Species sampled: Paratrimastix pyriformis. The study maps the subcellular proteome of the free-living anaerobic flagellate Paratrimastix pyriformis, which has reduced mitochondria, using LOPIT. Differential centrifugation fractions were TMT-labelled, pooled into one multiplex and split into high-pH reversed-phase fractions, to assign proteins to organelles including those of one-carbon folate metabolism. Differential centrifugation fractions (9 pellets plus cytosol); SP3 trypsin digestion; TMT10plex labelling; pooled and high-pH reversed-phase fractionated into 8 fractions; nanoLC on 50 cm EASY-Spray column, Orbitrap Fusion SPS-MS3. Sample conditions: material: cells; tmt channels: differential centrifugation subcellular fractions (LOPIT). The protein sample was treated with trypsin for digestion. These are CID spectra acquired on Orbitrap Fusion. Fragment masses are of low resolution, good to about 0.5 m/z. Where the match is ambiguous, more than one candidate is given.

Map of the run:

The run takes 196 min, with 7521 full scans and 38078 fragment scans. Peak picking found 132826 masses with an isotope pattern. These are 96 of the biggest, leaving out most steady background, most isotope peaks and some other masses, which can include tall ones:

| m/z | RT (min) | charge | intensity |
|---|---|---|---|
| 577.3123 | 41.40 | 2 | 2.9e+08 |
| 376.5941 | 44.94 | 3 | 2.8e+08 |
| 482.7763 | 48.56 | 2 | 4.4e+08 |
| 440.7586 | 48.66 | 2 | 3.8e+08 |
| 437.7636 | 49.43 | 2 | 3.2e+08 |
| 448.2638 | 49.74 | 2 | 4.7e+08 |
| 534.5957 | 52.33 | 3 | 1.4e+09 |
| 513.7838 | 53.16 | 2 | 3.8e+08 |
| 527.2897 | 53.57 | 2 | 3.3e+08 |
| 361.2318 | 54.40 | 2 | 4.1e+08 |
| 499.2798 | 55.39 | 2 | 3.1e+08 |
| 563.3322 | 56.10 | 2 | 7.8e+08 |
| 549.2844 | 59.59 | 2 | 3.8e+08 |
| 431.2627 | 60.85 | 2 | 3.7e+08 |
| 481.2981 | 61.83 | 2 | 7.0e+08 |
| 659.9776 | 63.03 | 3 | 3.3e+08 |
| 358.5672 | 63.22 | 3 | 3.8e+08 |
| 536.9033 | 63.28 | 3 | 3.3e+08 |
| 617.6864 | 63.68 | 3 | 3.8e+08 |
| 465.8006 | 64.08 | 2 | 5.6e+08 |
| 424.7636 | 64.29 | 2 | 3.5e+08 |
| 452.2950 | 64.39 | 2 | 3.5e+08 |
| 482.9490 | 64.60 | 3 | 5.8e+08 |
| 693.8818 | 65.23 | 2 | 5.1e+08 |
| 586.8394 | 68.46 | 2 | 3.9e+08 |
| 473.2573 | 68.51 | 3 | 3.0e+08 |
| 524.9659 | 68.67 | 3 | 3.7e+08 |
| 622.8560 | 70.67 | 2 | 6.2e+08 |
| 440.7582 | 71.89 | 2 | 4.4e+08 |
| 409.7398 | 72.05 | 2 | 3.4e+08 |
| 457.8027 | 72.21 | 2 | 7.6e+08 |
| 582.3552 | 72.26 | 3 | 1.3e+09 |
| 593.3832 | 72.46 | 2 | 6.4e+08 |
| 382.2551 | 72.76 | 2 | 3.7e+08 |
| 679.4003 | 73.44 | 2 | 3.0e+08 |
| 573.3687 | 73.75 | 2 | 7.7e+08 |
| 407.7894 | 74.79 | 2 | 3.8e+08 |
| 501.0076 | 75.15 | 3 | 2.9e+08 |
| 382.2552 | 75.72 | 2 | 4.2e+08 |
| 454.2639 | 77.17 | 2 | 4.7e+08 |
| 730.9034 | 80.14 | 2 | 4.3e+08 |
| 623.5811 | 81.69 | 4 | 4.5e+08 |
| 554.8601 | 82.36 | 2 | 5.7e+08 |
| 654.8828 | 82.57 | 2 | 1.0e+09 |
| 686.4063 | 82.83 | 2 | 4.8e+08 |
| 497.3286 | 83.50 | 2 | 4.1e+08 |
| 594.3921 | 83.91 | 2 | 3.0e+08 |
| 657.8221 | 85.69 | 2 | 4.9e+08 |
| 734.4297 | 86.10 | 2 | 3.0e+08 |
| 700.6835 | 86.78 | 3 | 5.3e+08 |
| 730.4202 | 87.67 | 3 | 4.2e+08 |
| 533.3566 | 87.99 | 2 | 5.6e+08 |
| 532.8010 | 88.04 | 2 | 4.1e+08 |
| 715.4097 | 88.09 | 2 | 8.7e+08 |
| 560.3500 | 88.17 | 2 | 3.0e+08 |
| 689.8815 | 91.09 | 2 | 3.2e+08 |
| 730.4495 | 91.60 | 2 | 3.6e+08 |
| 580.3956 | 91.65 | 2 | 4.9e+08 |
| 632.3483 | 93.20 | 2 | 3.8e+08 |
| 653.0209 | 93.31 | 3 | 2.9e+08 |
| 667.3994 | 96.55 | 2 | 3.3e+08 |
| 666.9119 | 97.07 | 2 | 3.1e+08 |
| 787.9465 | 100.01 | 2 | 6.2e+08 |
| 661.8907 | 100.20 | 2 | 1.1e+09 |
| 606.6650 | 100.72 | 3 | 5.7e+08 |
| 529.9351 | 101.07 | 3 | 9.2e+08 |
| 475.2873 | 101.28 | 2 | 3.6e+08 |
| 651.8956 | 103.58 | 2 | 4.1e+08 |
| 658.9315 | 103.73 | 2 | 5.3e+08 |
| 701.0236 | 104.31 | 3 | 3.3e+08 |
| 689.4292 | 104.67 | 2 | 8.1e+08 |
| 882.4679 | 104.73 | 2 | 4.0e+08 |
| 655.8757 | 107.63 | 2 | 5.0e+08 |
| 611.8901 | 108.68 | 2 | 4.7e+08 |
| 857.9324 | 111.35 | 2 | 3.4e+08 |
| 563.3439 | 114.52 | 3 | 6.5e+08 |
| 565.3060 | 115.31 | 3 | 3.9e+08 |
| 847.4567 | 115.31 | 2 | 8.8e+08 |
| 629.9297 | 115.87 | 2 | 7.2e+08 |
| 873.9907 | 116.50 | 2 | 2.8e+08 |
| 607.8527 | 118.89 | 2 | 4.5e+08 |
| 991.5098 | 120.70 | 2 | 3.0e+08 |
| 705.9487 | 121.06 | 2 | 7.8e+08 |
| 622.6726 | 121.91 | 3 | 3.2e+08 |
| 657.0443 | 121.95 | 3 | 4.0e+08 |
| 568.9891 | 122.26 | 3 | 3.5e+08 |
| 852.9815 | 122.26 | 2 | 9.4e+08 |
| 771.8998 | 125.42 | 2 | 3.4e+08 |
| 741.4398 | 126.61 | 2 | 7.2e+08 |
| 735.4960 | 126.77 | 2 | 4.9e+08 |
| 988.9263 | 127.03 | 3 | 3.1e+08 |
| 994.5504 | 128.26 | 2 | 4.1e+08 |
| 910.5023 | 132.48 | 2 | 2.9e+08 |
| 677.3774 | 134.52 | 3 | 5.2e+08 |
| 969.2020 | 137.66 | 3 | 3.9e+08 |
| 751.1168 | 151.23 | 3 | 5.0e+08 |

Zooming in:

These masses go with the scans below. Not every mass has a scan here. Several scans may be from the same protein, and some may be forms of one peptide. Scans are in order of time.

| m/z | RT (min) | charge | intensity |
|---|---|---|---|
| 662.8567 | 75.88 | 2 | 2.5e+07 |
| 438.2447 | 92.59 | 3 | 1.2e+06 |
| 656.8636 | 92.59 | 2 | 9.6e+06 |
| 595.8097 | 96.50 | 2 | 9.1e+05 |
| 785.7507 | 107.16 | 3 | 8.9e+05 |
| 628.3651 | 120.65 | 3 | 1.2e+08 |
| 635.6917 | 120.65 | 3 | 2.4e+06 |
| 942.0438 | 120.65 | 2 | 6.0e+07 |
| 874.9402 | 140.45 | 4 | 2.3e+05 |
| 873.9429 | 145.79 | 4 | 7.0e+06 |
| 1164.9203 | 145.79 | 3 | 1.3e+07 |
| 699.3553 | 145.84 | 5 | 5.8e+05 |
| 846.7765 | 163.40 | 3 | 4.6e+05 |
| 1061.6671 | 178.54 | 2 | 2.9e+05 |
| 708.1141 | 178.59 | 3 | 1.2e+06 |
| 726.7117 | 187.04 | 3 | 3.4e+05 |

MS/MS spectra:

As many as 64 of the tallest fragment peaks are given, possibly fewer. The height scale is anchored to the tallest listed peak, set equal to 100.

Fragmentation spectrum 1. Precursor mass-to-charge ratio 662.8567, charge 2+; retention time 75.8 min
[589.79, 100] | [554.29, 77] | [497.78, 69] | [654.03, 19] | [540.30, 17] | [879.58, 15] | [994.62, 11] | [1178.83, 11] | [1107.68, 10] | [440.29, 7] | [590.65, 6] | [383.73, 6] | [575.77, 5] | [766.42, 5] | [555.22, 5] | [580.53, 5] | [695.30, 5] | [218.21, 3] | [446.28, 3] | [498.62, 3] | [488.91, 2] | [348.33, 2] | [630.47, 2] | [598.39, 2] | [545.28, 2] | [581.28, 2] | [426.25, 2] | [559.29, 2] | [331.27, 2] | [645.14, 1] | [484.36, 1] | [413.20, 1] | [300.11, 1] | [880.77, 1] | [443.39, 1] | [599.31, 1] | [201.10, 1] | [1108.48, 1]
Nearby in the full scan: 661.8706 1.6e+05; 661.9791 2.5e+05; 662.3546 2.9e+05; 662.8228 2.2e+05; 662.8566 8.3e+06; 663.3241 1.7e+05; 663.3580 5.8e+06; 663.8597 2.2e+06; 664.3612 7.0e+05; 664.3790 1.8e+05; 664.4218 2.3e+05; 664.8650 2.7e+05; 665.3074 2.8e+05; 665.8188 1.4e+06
Potential peptides:
- (+229.16)-VNHDAIDLAQ (0.99)
Protein: Pyruvate:ferredoxin oxidoreductase (PAPYR_5359, A0ABQ8UHW7)
Ion assignments:
b9++ 589.79
b8++ 554.29
b7++ 497.78
p-H2O++ 654.03
b6+ 879.58
b7+ 994.62
b9+ 1178.83
b8+ 1107.68
b6++ 440.29
b5++ 383.73
b5+ 766.42
b3+ 580.53
b4+ 695.30
y2+ 218.21
y4+ 446.28
y6+ 630.47
y3+ 331.27
b6+ iso1 880.77
b2+ 443.39
b8+ iso1 1108.48

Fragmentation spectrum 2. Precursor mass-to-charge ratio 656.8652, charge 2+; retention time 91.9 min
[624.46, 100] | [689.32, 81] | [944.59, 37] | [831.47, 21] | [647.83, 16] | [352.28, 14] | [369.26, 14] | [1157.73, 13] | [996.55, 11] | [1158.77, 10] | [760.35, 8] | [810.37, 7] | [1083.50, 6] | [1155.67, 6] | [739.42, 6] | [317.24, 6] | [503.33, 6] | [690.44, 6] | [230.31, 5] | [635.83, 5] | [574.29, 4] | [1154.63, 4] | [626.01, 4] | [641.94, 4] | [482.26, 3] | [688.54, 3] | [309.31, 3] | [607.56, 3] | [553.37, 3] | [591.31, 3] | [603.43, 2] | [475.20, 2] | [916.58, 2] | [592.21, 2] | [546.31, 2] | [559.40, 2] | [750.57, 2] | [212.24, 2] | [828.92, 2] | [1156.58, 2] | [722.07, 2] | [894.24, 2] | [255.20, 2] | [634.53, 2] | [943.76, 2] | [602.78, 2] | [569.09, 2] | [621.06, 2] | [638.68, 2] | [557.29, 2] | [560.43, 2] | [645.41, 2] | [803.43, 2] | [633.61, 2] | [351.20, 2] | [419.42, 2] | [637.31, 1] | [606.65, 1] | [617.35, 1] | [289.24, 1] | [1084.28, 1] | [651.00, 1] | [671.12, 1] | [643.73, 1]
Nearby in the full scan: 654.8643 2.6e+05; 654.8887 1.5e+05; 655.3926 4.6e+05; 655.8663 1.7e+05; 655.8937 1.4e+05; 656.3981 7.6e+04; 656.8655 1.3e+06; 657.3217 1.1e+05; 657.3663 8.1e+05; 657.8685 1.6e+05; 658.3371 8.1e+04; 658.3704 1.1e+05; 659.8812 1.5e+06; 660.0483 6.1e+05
Potential peptides:
- (+229.16)-SWADAALPPR (0.99)
Protein: Pyruvate:ferredoxin oxidoreductase (PAPYR_5359, A0ABQ8UHW7)
Ion assignments:
y6+ 624.46
b4+ 689.32
b7+ 944.59
b6+ 831.47
p-H2O++ 647.83
y3-NH3+ 352.28
y3+ 369.26
y9+ 996.55
b5+ 760.35
y8+ 810.37
y7+ 739.42
b1+ 317.24
b2+ 503.33
b4+ iso1 690.44
b3+ 574.29
y4+ 482.26
y5+ 553.37
a2+ 475.20
a7+ 916.58
a3+ 546.31

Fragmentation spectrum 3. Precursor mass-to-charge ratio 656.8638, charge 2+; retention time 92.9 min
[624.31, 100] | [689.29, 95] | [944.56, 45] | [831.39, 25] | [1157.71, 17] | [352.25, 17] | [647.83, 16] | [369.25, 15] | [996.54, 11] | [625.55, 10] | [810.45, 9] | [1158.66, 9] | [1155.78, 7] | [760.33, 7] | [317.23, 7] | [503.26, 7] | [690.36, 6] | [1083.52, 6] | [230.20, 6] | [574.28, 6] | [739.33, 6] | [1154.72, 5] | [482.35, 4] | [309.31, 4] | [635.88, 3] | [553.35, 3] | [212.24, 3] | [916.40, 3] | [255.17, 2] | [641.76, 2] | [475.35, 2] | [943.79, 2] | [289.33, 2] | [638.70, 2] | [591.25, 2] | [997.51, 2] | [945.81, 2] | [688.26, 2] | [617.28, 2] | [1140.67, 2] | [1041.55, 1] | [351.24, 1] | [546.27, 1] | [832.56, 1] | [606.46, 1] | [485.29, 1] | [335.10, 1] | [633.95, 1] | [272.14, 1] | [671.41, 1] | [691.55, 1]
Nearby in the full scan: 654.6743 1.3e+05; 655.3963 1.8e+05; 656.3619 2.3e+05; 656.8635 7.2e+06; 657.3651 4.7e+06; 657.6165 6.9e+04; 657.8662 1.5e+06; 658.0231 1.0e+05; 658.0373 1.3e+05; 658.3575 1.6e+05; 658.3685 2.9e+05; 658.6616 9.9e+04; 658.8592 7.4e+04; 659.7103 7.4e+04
The same precursor as scan 2. Shared peaks include scan 2's b7+, y3+, y4+, y5+, y6+, y7+, y8+ and y9+.
Potential peptides:
- (+229.16)-SWADAALPPR (0.99)
Protein: Pyruvate:ferredoxin oxidoreductase (PAPYR_5359, A0ABQ8UHW7)
Ion assignments:
y6+ 624.31
b4+ 689.29
b7+ 944.56
b6+ 831.39
y3-NH3+ 352.25
p-H2O++ 647.83
y3+ 369.25
y9+ 996.54
y8+ 810.45
b5+ 760.33
b1+ 317.23
b2+ 503.26
b4+ iso1 690.36
b3+ 574.28
y7+ 739.33
y4+ 482.35
y5+ 553.35
a7+ 916.40
y2-NH3+ 255.17
a2+ 475.35
y9+ iso1 997.51
b8+ 1041.55
a3+ 546.27
b6+ iso1 832.56
b2-H2O+ 485.29
y2+ 272.14

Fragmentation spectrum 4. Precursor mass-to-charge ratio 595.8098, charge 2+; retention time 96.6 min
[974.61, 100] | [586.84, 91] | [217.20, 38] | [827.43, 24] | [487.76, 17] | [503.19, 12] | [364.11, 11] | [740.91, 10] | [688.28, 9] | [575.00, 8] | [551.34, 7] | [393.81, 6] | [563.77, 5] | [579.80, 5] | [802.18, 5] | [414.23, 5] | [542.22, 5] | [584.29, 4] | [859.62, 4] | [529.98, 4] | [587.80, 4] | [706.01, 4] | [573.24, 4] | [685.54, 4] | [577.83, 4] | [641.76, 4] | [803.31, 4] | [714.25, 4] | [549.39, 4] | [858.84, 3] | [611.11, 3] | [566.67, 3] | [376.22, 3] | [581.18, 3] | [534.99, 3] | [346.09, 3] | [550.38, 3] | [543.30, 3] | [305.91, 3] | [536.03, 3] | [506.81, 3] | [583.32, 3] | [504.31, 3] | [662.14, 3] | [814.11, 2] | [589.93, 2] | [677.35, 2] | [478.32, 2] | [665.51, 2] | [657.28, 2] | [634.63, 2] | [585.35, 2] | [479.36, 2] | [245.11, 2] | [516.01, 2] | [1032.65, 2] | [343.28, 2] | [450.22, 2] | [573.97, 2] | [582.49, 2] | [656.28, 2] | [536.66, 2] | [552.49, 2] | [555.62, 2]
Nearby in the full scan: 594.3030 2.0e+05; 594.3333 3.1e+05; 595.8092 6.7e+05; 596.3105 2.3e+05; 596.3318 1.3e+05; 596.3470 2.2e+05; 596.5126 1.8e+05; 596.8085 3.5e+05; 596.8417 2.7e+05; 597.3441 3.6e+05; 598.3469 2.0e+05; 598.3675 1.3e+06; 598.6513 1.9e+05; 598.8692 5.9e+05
Potential peptides:
- (+229.16)-LC(+57.02)PGGIM(+15.99)PT (0.99)
Protein: Pyruvate:ferredoxin oxidoreductase (PAPYR_5359, A0ABQ8UHW7)
Ion assignments:
b7+ 974.61
p-H2O++ 586.84
y2+ 217.20
b6+ 827.43
b2+ 503.19
y3+ 364.11
y7+ 688.28
y6-H2O+ 573.24
b5+ 714.25
y3-H2O+ 346.09
b2+ iso1 504.31
b4+ 657.28
b1+ 343.28

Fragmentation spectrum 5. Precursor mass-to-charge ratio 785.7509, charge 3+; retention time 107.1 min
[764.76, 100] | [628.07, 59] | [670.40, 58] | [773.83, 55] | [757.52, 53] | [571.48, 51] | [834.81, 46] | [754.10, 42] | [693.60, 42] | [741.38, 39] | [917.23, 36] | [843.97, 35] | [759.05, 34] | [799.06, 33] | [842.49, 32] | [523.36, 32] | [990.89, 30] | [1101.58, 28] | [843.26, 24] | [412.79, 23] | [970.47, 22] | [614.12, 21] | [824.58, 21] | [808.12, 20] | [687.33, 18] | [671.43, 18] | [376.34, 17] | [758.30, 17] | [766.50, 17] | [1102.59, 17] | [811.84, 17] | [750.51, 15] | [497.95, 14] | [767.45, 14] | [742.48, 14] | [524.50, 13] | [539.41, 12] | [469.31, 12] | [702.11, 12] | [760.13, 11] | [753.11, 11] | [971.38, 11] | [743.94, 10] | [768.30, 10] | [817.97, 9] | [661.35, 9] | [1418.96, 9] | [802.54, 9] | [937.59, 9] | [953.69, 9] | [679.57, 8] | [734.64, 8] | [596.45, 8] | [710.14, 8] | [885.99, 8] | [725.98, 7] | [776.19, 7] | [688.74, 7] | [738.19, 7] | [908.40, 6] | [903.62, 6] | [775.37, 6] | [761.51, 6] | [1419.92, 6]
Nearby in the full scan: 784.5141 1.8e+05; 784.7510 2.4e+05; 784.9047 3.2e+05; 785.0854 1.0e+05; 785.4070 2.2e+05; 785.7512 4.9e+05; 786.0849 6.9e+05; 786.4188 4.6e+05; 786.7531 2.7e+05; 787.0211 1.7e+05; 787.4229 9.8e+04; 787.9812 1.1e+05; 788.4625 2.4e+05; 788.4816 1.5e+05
Potential peptides:
- (+229.16)-TGNGQHIGM(+15.99)IMQTAFFK(+229.16) (0.99)
Protein: Pyruvate:ferredoxin oxidoreductase (PAPYR_5359, A0ABQ8UHW7)
Ion assignments:
b10++ 628.07
y3+ 670.40
b12++ 757.52
b9++ 571.48
y12++ 834.81
b11++ 693.60
y4+ 741.38
b15++ 917.23
b13-H2O++ 799.06
y5+ 842.49
y2+ 523.36
b16++ 990.89
y7+ 1101.58
b6++ 412.79
y6+ 970.47
b13++ 808.12
b5+ 687.33
y3+ iso1 671.43
y1+ 376.34
y11++ 766.50
y7+ iso1 1102.59
b8++ 497.95
y4+ iso1 742.48
y2+ iso1 524.50
b7++ 469.31
y6+ iso1 971.38
b7+ 937.59
y10++ 710.14

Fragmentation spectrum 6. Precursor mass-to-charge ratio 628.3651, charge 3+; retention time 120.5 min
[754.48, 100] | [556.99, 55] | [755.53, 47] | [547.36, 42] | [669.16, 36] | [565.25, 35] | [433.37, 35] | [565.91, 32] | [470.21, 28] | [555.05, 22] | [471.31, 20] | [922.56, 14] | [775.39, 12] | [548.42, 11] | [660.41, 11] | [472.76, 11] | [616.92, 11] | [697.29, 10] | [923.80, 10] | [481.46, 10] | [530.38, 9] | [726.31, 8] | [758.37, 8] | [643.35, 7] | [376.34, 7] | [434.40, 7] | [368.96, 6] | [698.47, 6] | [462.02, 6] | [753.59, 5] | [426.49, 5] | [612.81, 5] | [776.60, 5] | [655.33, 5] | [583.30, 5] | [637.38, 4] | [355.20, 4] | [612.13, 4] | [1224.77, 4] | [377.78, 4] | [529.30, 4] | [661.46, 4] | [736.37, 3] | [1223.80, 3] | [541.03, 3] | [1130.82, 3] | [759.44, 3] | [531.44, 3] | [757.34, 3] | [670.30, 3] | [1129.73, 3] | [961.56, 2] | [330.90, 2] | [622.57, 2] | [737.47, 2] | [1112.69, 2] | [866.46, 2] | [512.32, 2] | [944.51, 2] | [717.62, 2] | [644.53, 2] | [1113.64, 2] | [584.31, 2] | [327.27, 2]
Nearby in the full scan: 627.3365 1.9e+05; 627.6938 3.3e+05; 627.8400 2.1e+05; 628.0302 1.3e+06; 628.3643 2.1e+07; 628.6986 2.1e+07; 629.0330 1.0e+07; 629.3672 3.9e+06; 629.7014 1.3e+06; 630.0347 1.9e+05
Potential peptides:
- (+229.16)-GLAPSVPAWDLNGK(+229.16) (0.99)
Protein: Pyruvate:ferredoxin oxidoreductase (PAPYR_5359, A0ABQ8UHW7)
Ion assignments:
b6+ or b13++ 754.48
y3+ 547.36
b11++ 669.16
y8++ 565.25
y2+ 433.37
b9++ 555.05
b8+ 922.56
y5+ 775.39
y3+ iso1 548.42
y4+ 660.41
y6++ 481.46
y3-NH3+ 530.38
b12++ 726.31
y5-NH3+ 758.37
y1+ 376.34
y2+ iso1 434.40
b8++ 462.02
b7++ 426.49
b5+ 655.33
b5-H2O+ 637.38
y3-H2O+ 529.30
y4+ iso1 661.46
b6-H2O+ 736.37
b10+ 1223.80
y5-NH3+ iso1 759.44
y3-NH3+ iso1 531.44
y8+ 1129.73
y6+ 961.56
y4++ 330.90
b6-H2O+ iso1 737.47

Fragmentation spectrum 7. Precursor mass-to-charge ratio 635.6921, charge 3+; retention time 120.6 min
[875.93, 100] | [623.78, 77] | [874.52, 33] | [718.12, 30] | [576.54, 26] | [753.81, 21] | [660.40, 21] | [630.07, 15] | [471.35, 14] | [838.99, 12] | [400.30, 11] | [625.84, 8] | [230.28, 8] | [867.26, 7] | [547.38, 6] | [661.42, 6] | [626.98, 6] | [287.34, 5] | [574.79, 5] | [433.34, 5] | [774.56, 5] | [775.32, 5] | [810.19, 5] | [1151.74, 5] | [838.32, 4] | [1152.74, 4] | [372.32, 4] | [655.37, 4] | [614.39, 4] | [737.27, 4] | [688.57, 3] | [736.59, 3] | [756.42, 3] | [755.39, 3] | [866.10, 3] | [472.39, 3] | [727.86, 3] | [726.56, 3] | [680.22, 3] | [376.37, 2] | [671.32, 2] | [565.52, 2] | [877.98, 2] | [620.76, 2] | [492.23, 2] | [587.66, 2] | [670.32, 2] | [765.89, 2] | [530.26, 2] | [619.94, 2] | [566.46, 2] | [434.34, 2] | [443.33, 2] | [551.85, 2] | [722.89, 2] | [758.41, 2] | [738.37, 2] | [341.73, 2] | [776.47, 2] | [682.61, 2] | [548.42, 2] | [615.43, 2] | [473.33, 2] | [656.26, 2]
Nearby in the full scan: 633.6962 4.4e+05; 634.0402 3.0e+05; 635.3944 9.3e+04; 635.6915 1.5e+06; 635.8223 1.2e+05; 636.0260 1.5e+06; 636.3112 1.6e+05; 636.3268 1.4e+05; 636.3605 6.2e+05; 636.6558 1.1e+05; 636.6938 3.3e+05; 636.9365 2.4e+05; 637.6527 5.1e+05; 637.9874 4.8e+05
Potential peptides: not identified

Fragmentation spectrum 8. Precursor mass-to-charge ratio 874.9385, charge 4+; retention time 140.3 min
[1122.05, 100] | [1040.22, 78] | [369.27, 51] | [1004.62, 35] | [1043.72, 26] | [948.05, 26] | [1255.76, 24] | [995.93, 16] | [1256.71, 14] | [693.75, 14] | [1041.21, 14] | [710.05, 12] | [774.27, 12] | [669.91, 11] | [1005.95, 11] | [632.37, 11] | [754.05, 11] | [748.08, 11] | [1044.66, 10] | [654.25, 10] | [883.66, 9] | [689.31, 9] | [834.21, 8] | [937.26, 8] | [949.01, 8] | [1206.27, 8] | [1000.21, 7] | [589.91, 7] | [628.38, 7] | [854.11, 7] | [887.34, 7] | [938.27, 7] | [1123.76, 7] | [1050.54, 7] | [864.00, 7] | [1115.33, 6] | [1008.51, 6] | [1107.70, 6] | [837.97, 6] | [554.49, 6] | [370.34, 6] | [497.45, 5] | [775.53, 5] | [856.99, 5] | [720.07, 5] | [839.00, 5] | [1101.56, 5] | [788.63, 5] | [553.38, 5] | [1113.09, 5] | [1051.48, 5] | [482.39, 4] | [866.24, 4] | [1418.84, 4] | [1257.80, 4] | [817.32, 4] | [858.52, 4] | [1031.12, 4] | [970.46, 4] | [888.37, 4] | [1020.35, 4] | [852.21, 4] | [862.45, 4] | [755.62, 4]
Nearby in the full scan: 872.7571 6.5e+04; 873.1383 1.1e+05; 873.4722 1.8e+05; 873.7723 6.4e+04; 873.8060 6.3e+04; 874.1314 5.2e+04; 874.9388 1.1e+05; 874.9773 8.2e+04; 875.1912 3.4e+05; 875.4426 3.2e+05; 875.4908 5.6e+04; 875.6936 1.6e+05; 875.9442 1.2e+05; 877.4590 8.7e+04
Against scan 1, this peptide measures about 2172.03 Da heavier. Shared peaks include that scan's b8+, b8++ and b9++.
Potential peptides:
- (+229.16)-VNHDAIDLAQAEC(+57.02)VELAYPASW(+3.99)ADAALPPR (0.80)
- other (0.20)
Protein: Pyruvate:ferredoxin oxidoreductase (PAPYR_5359, A0ABQ8UHW7), if the peptide is right
Ion assignments:
b18++ 1122.05
b17++ 1040.22
y3+ 369.27
b16++ 1004.62
b15++ 948.05
y12+ 1255.76
y12+ iso1 1256.71
y13++ 710.05
b12++ 754.05
b10++ 654.25
b14++ 883.66
b11++ 689.31
b13++ 834.21
b9++ 589.91
y12++ 628.38
b8+ 1107.70
b8++ 554.49
y5+ 553.38
y4+ 482.39
y13+ 1418.84
b6-NH3+ 862.45

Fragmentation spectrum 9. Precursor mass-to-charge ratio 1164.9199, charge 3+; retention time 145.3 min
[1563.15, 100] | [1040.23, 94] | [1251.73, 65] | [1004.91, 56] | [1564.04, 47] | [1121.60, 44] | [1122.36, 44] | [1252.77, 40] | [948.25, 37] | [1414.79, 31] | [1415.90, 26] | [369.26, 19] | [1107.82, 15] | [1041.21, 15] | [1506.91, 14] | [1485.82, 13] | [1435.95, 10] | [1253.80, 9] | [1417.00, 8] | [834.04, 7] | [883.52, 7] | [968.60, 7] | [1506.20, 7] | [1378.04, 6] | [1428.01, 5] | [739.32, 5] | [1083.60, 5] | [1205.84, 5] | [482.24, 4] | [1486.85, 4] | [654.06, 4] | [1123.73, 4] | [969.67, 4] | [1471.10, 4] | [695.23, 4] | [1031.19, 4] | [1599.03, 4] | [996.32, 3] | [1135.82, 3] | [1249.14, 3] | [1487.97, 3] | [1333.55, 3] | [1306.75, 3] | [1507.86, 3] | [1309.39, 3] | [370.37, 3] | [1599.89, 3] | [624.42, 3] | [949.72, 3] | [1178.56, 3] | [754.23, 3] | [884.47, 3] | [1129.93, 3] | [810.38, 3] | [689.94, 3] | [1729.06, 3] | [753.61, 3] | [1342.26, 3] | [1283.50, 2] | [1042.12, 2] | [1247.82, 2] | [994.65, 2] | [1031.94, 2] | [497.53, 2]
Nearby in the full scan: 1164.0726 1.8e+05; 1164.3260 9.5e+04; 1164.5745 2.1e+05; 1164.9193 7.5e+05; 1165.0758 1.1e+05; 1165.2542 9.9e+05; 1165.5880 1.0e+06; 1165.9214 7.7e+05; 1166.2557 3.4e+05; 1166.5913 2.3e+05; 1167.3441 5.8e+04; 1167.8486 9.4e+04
Relative to scan 2, this peptide measures about 2180.02 Da heavier. The peaks in common include scan 2's y3+, y4+, y6+ and y8+.
Potential peptides:
- (+229.16)-VNHDAIDLAQAEC(+57.02)VELAYPASWADAALPPR (0.99)
Protein: Pyruvate:ferredoxin oxidoreductase (PAPYR_5359, A0ABQ8UHW7)
Ion assignments:
b27++ 1563.15
b17++ 1040.23
y12+ 1251.73
b16++ 1004.91
b18++ 1121.60
y12+ iso1 1252.77
b15++ 948.25
y13+ 1414.79
y13+ iso1 1415.90
y3+ 369.26
b8+ 1107.82
b12+ 1506.91
y14+ 1485.82
b13++ 834.04
b14++ 883.52
b26++ 1506.20
y10+ 1083.60
b20++ 1205.84
y4+ 482.24
y14+ iso1 1486.85
b10++ 654.06
b17-H2O++ 1031.19
y15+ 1599.03
b21++ 1249.14
b10+ 1306.75
b12+ iso1 1507.86
y15+ iso1 1599.89
y6+ 624.42
y8+ 810.38
b22++ 1342.26
b7+ 994.65

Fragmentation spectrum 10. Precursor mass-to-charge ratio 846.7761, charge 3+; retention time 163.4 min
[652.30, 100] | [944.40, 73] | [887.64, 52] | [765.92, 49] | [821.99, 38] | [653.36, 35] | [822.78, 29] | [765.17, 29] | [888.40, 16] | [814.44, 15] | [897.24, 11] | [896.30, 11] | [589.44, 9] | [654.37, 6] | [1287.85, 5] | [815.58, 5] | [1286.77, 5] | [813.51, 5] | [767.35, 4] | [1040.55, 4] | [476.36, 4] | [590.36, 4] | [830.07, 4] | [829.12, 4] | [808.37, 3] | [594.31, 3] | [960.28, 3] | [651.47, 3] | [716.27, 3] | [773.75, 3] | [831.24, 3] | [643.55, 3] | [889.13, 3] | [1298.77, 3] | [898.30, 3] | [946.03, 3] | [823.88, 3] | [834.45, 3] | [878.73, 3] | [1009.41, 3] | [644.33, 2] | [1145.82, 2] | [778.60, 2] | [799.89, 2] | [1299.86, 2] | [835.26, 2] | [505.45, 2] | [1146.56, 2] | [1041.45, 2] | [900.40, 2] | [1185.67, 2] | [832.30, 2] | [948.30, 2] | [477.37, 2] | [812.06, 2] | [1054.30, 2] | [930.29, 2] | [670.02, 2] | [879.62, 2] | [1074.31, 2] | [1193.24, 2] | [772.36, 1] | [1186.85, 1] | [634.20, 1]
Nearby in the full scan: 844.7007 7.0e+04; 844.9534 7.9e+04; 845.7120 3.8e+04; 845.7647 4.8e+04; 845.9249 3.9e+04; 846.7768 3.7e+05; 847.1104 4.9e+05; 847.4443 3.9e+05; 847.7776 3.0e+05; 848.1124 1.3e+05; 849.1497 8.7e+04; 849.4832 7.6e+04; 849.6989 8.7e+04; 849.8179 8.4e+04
Potential peptides:
- (+229.16)-FVLPGAPEFVNEIMIPC(+57.02)GRY (0.99)
Protein: Pyruvate:ferredoxin oxidoreductase (PAPYR_5359, A0ABQ8UHW7)
Ion assignments:
y5+ 652.30
b15++ 944.40
b14++ 887.64
b13++ 821.99
y5+ iso1 653.36
y6+ 765.17
b6+ or y13++ 814.44
y7+ 896.30
b3+ 589.44
b10+ 1286.77
b8+ 1040.55
b2+ 476.36
b3+ iso1 590.36
y8+ 1009.41
b8+ iso1 1041.45
b2+ iso1 477.37

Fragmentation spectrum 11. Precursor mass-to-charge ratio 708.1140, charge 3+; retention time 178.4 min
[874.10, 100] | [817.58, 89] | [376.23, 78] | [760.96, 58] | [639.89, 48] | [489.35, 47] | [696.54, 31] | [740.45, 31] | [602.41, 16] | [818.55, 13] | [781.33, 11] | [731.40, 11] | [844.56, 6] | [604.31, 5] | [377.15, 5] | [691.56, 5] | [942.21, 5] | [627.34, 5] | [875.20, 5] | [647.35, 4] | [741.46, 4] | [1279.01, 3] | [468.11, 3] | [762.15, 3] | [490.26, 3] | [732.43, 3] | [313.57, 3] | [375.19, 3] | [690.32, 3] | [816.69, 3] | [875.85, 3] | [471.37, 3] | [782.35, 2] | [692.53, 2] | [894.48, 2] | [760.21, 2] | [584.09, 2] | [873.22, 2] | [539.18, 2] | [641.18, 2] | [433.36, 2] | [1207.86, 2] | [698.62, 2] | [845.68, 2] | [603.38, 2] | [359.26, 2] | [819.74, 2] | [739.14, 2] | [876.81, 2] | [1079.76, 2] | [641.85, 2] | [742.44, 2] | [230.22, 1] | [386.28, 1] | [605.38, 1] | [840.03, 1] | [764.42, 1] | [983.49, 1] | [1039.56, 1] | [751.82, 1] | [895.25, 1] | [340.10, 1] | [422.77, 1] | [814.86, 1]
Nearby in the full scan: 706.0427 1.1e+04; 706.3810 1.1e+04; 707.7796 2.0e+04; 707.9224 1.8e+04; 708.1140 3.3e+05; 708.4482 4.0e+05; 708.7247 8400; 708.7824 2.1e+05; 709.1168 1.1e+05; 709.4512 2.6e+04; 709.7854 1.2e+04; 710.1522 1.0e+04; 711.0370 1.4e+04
Potential peptides:
- (+229.16)-LANVIPLEQAIELLK(+229.16) (0.99)
Protein: Pyruvate:ferredoxin oxidoreductase (PAPYR_5359, A0ABQ8UHW7)
Ion assignments:
b14++ 874.10
b13++ 817.58
y1+ 376.23
b12++ 760.96
b10++ 639.89
y2+ 489.35
b11++ 696.54
b5+ 740.45
y3+ 602.41
y4+ 731.40
y5+ 844.56
b9++ 604.31
y1+ iso1 377.15
b4+ 627.34
b5+ iso1 741.46
y2+ iso1 490.26
y4+ iso1 732.43
y2-H2O+ 471.37
y5+ iso1 845.68
y3+ iso1 603.38

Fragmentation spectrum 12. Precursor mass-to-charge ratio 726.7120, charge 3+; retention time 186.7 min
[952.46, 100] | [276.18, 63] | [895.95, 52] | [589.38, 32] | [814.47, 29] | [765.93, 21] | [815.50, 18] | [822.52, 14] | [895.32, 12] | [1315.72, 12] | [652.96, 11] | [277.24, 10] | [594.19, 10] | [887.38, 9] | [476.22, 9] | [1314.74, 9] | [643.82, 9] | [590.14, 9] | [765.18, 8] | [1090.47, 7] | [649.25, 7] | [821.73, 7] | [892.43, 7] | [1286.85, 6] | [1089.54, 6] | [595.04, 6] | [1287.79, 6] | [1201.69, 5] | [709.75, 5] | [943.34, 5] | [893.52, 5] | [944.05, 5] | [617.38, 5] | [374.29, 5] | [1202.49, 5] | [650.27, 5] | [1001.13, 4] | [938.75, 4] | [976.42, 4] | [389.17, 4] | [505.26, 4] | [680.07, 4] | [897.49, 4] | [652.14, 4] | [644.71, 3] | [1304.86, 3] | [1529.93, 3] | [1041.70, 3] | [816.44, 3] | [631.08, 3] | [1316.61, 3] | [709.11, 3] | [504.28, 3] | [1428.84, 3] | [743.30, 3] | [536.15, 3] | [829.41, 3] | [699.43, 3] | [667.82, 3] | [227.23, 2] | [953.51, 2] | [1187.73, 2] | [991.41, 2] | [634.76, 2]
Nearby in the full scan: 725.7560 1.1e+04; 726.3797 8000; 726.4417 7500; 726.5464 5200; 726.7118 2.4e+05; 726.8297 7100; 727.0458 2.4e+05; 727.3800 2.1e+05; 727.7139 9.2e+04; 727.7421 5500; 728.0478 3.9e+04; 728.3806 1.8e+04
Against scan 10, this peptide measures about 360.19 Da lighter. Recurring here: that scan's b2+, b3+ and b10+. Moved by the same mass: that scan's y7+ to 536.15 (y4+ here), y8+ to 649.25 (y5+ here).
Potential peptides:
- (+229.16)-FVLPGAPEFVNEIM(+15.99)IPC(+57.02) (0.99)
Protein: Pyruvate:ferredoxin oxidoreductase (PAPYR_5359, A0ABQ8UHW7)
Ion assignments:
b15++ 952.46
y2+ 276.18
b14++ 895.95
b3+ 589.38
b6+ 814.47
b6+ iso1 815.50
b9++ 594.19
b2+ 476.22
b10++ 643.82
b12++ 765.18
y5+ 649.25
y7+ 892.43
b10+ 1286.85
b10+ iso1 1287.79
y3+ 389.17
b12+ 1529.93
b5+ 743.30
y4+ 536.15
b9+ 1187.73
y8+ 991.41

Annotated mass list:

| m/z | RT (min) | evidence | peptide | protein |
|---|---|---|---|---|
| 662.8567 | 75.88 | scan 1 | (+229.16)-VNHDAIDLAQ | Pyruvate:ferredoxin oxidoreductase (A0ABQ8UHW7) |
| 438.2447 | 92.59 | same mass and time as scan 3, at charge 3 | (+229.16)-SWADAALPPR | Pyruvate:ferredoxin oxidoreductase (A0ABQ8UHW7) |
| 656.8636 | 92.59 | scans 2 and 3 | (+229.16)-SWADAALPPR | Pyruvate:ferredoxin oxidoreductase (A0ABQ8UHW7) |
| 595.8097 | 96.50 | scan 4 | (+229.16)-LC(+57.02)PGGIM(+15.99)PT | Pyruvate:ferredoxin oxidoreductase (A0ABQ8UHW7) |
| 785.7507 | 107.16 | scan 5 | (+229.16)-TGNGQHIGM(+15.99)IMQTAFFK(+229.16) | Pyruvate:ferredoxin oxidoreductase (A0ABQ8UHW7) |
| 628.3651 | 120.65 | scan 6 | (+229.16)-GLAPSVPAWDLNGK(+229.16) | Pyruvate:ferredoxin oxidoreductase (A0ABQ8UHW7) |
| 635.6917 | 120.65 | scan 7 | unassigned | - |
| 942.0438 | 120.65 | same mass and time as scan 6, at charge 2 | (+229.16)-GLAPSVPAWDLNGK(+229.16) | Pyruvate:ferredoxin oxidoreductase (A0ABQ8UHW7) |
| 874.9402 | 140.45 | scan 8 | (+229.16)-VNHDAIDLAQAEC(+57.02)VELAYPASW(+3.99)ADAALPPR (uncertain) | Pyruvate:ferredoxin oxidoreductase (A0ABQ8UHW7), if the peptide is right |
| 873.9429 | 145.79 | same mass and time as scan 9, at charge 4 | (+229.16)-VNHDAIDLAQAEC(+57.02)VELAYPASWADAALPPR | Pyruvate:ferredoxin oxidoreductase (A0ABQ8UHW7) |
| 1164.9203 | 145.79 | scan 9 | (+229.16)-VNHDAIDLAQAEC(+57.02)VELAYPASWADAALPPR | Pyruvate:ferredoxin oxidoreductase (A0ABQ8UHW7) |
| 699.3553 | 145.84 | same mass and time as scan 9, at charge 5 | (+229.16)-VNHDAIDLAQAEC(+57.02)VELAYPASWADAALPPR | Pyruvate:ferredoxin oxidoreductase (A0ABQ8UHW7) |
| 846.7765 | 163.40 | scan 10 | (+229.16)-FVLPGAPEFVNEIMIPC(+57.02)GRY | Pyruvate:ferredoxin oxidoreductase (A0ABQ8UHW7) |
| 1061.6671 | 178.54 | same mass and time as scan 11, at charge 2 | (+229.16)-LANVIPLEQAIELLK(+229.16) | Pyruvate:ferredoxin oxidoreductase (A0ABQ8UHW7) |
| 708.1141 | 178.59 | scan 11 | (+229.16)-LANVIPLEQAIELLK(+229.16) | Pyruvate:ferredoxin oxidoreductase (A0ABQ8UHW7) |
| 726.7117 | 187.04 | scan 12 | (+229.16)-FVLPGAPEFVNEIM(+15.99)IPC(+57.02) | Pyruvate:ferredoxin oxidoreductase (A0ABQ8UHW7) |

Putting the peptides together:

- Scans 1, 2, 3, 4, 5, 6, 9, 10, 11 and 12: 9 peptides of Pyruvate:ferredoxin oxidoreductase (PAPYR_5359, A0ABQ8UHW7). These scans cover residues 551-582, 599-648, 661-669 and 678-691 of its 1200 residues. Scan 8 may belong here too.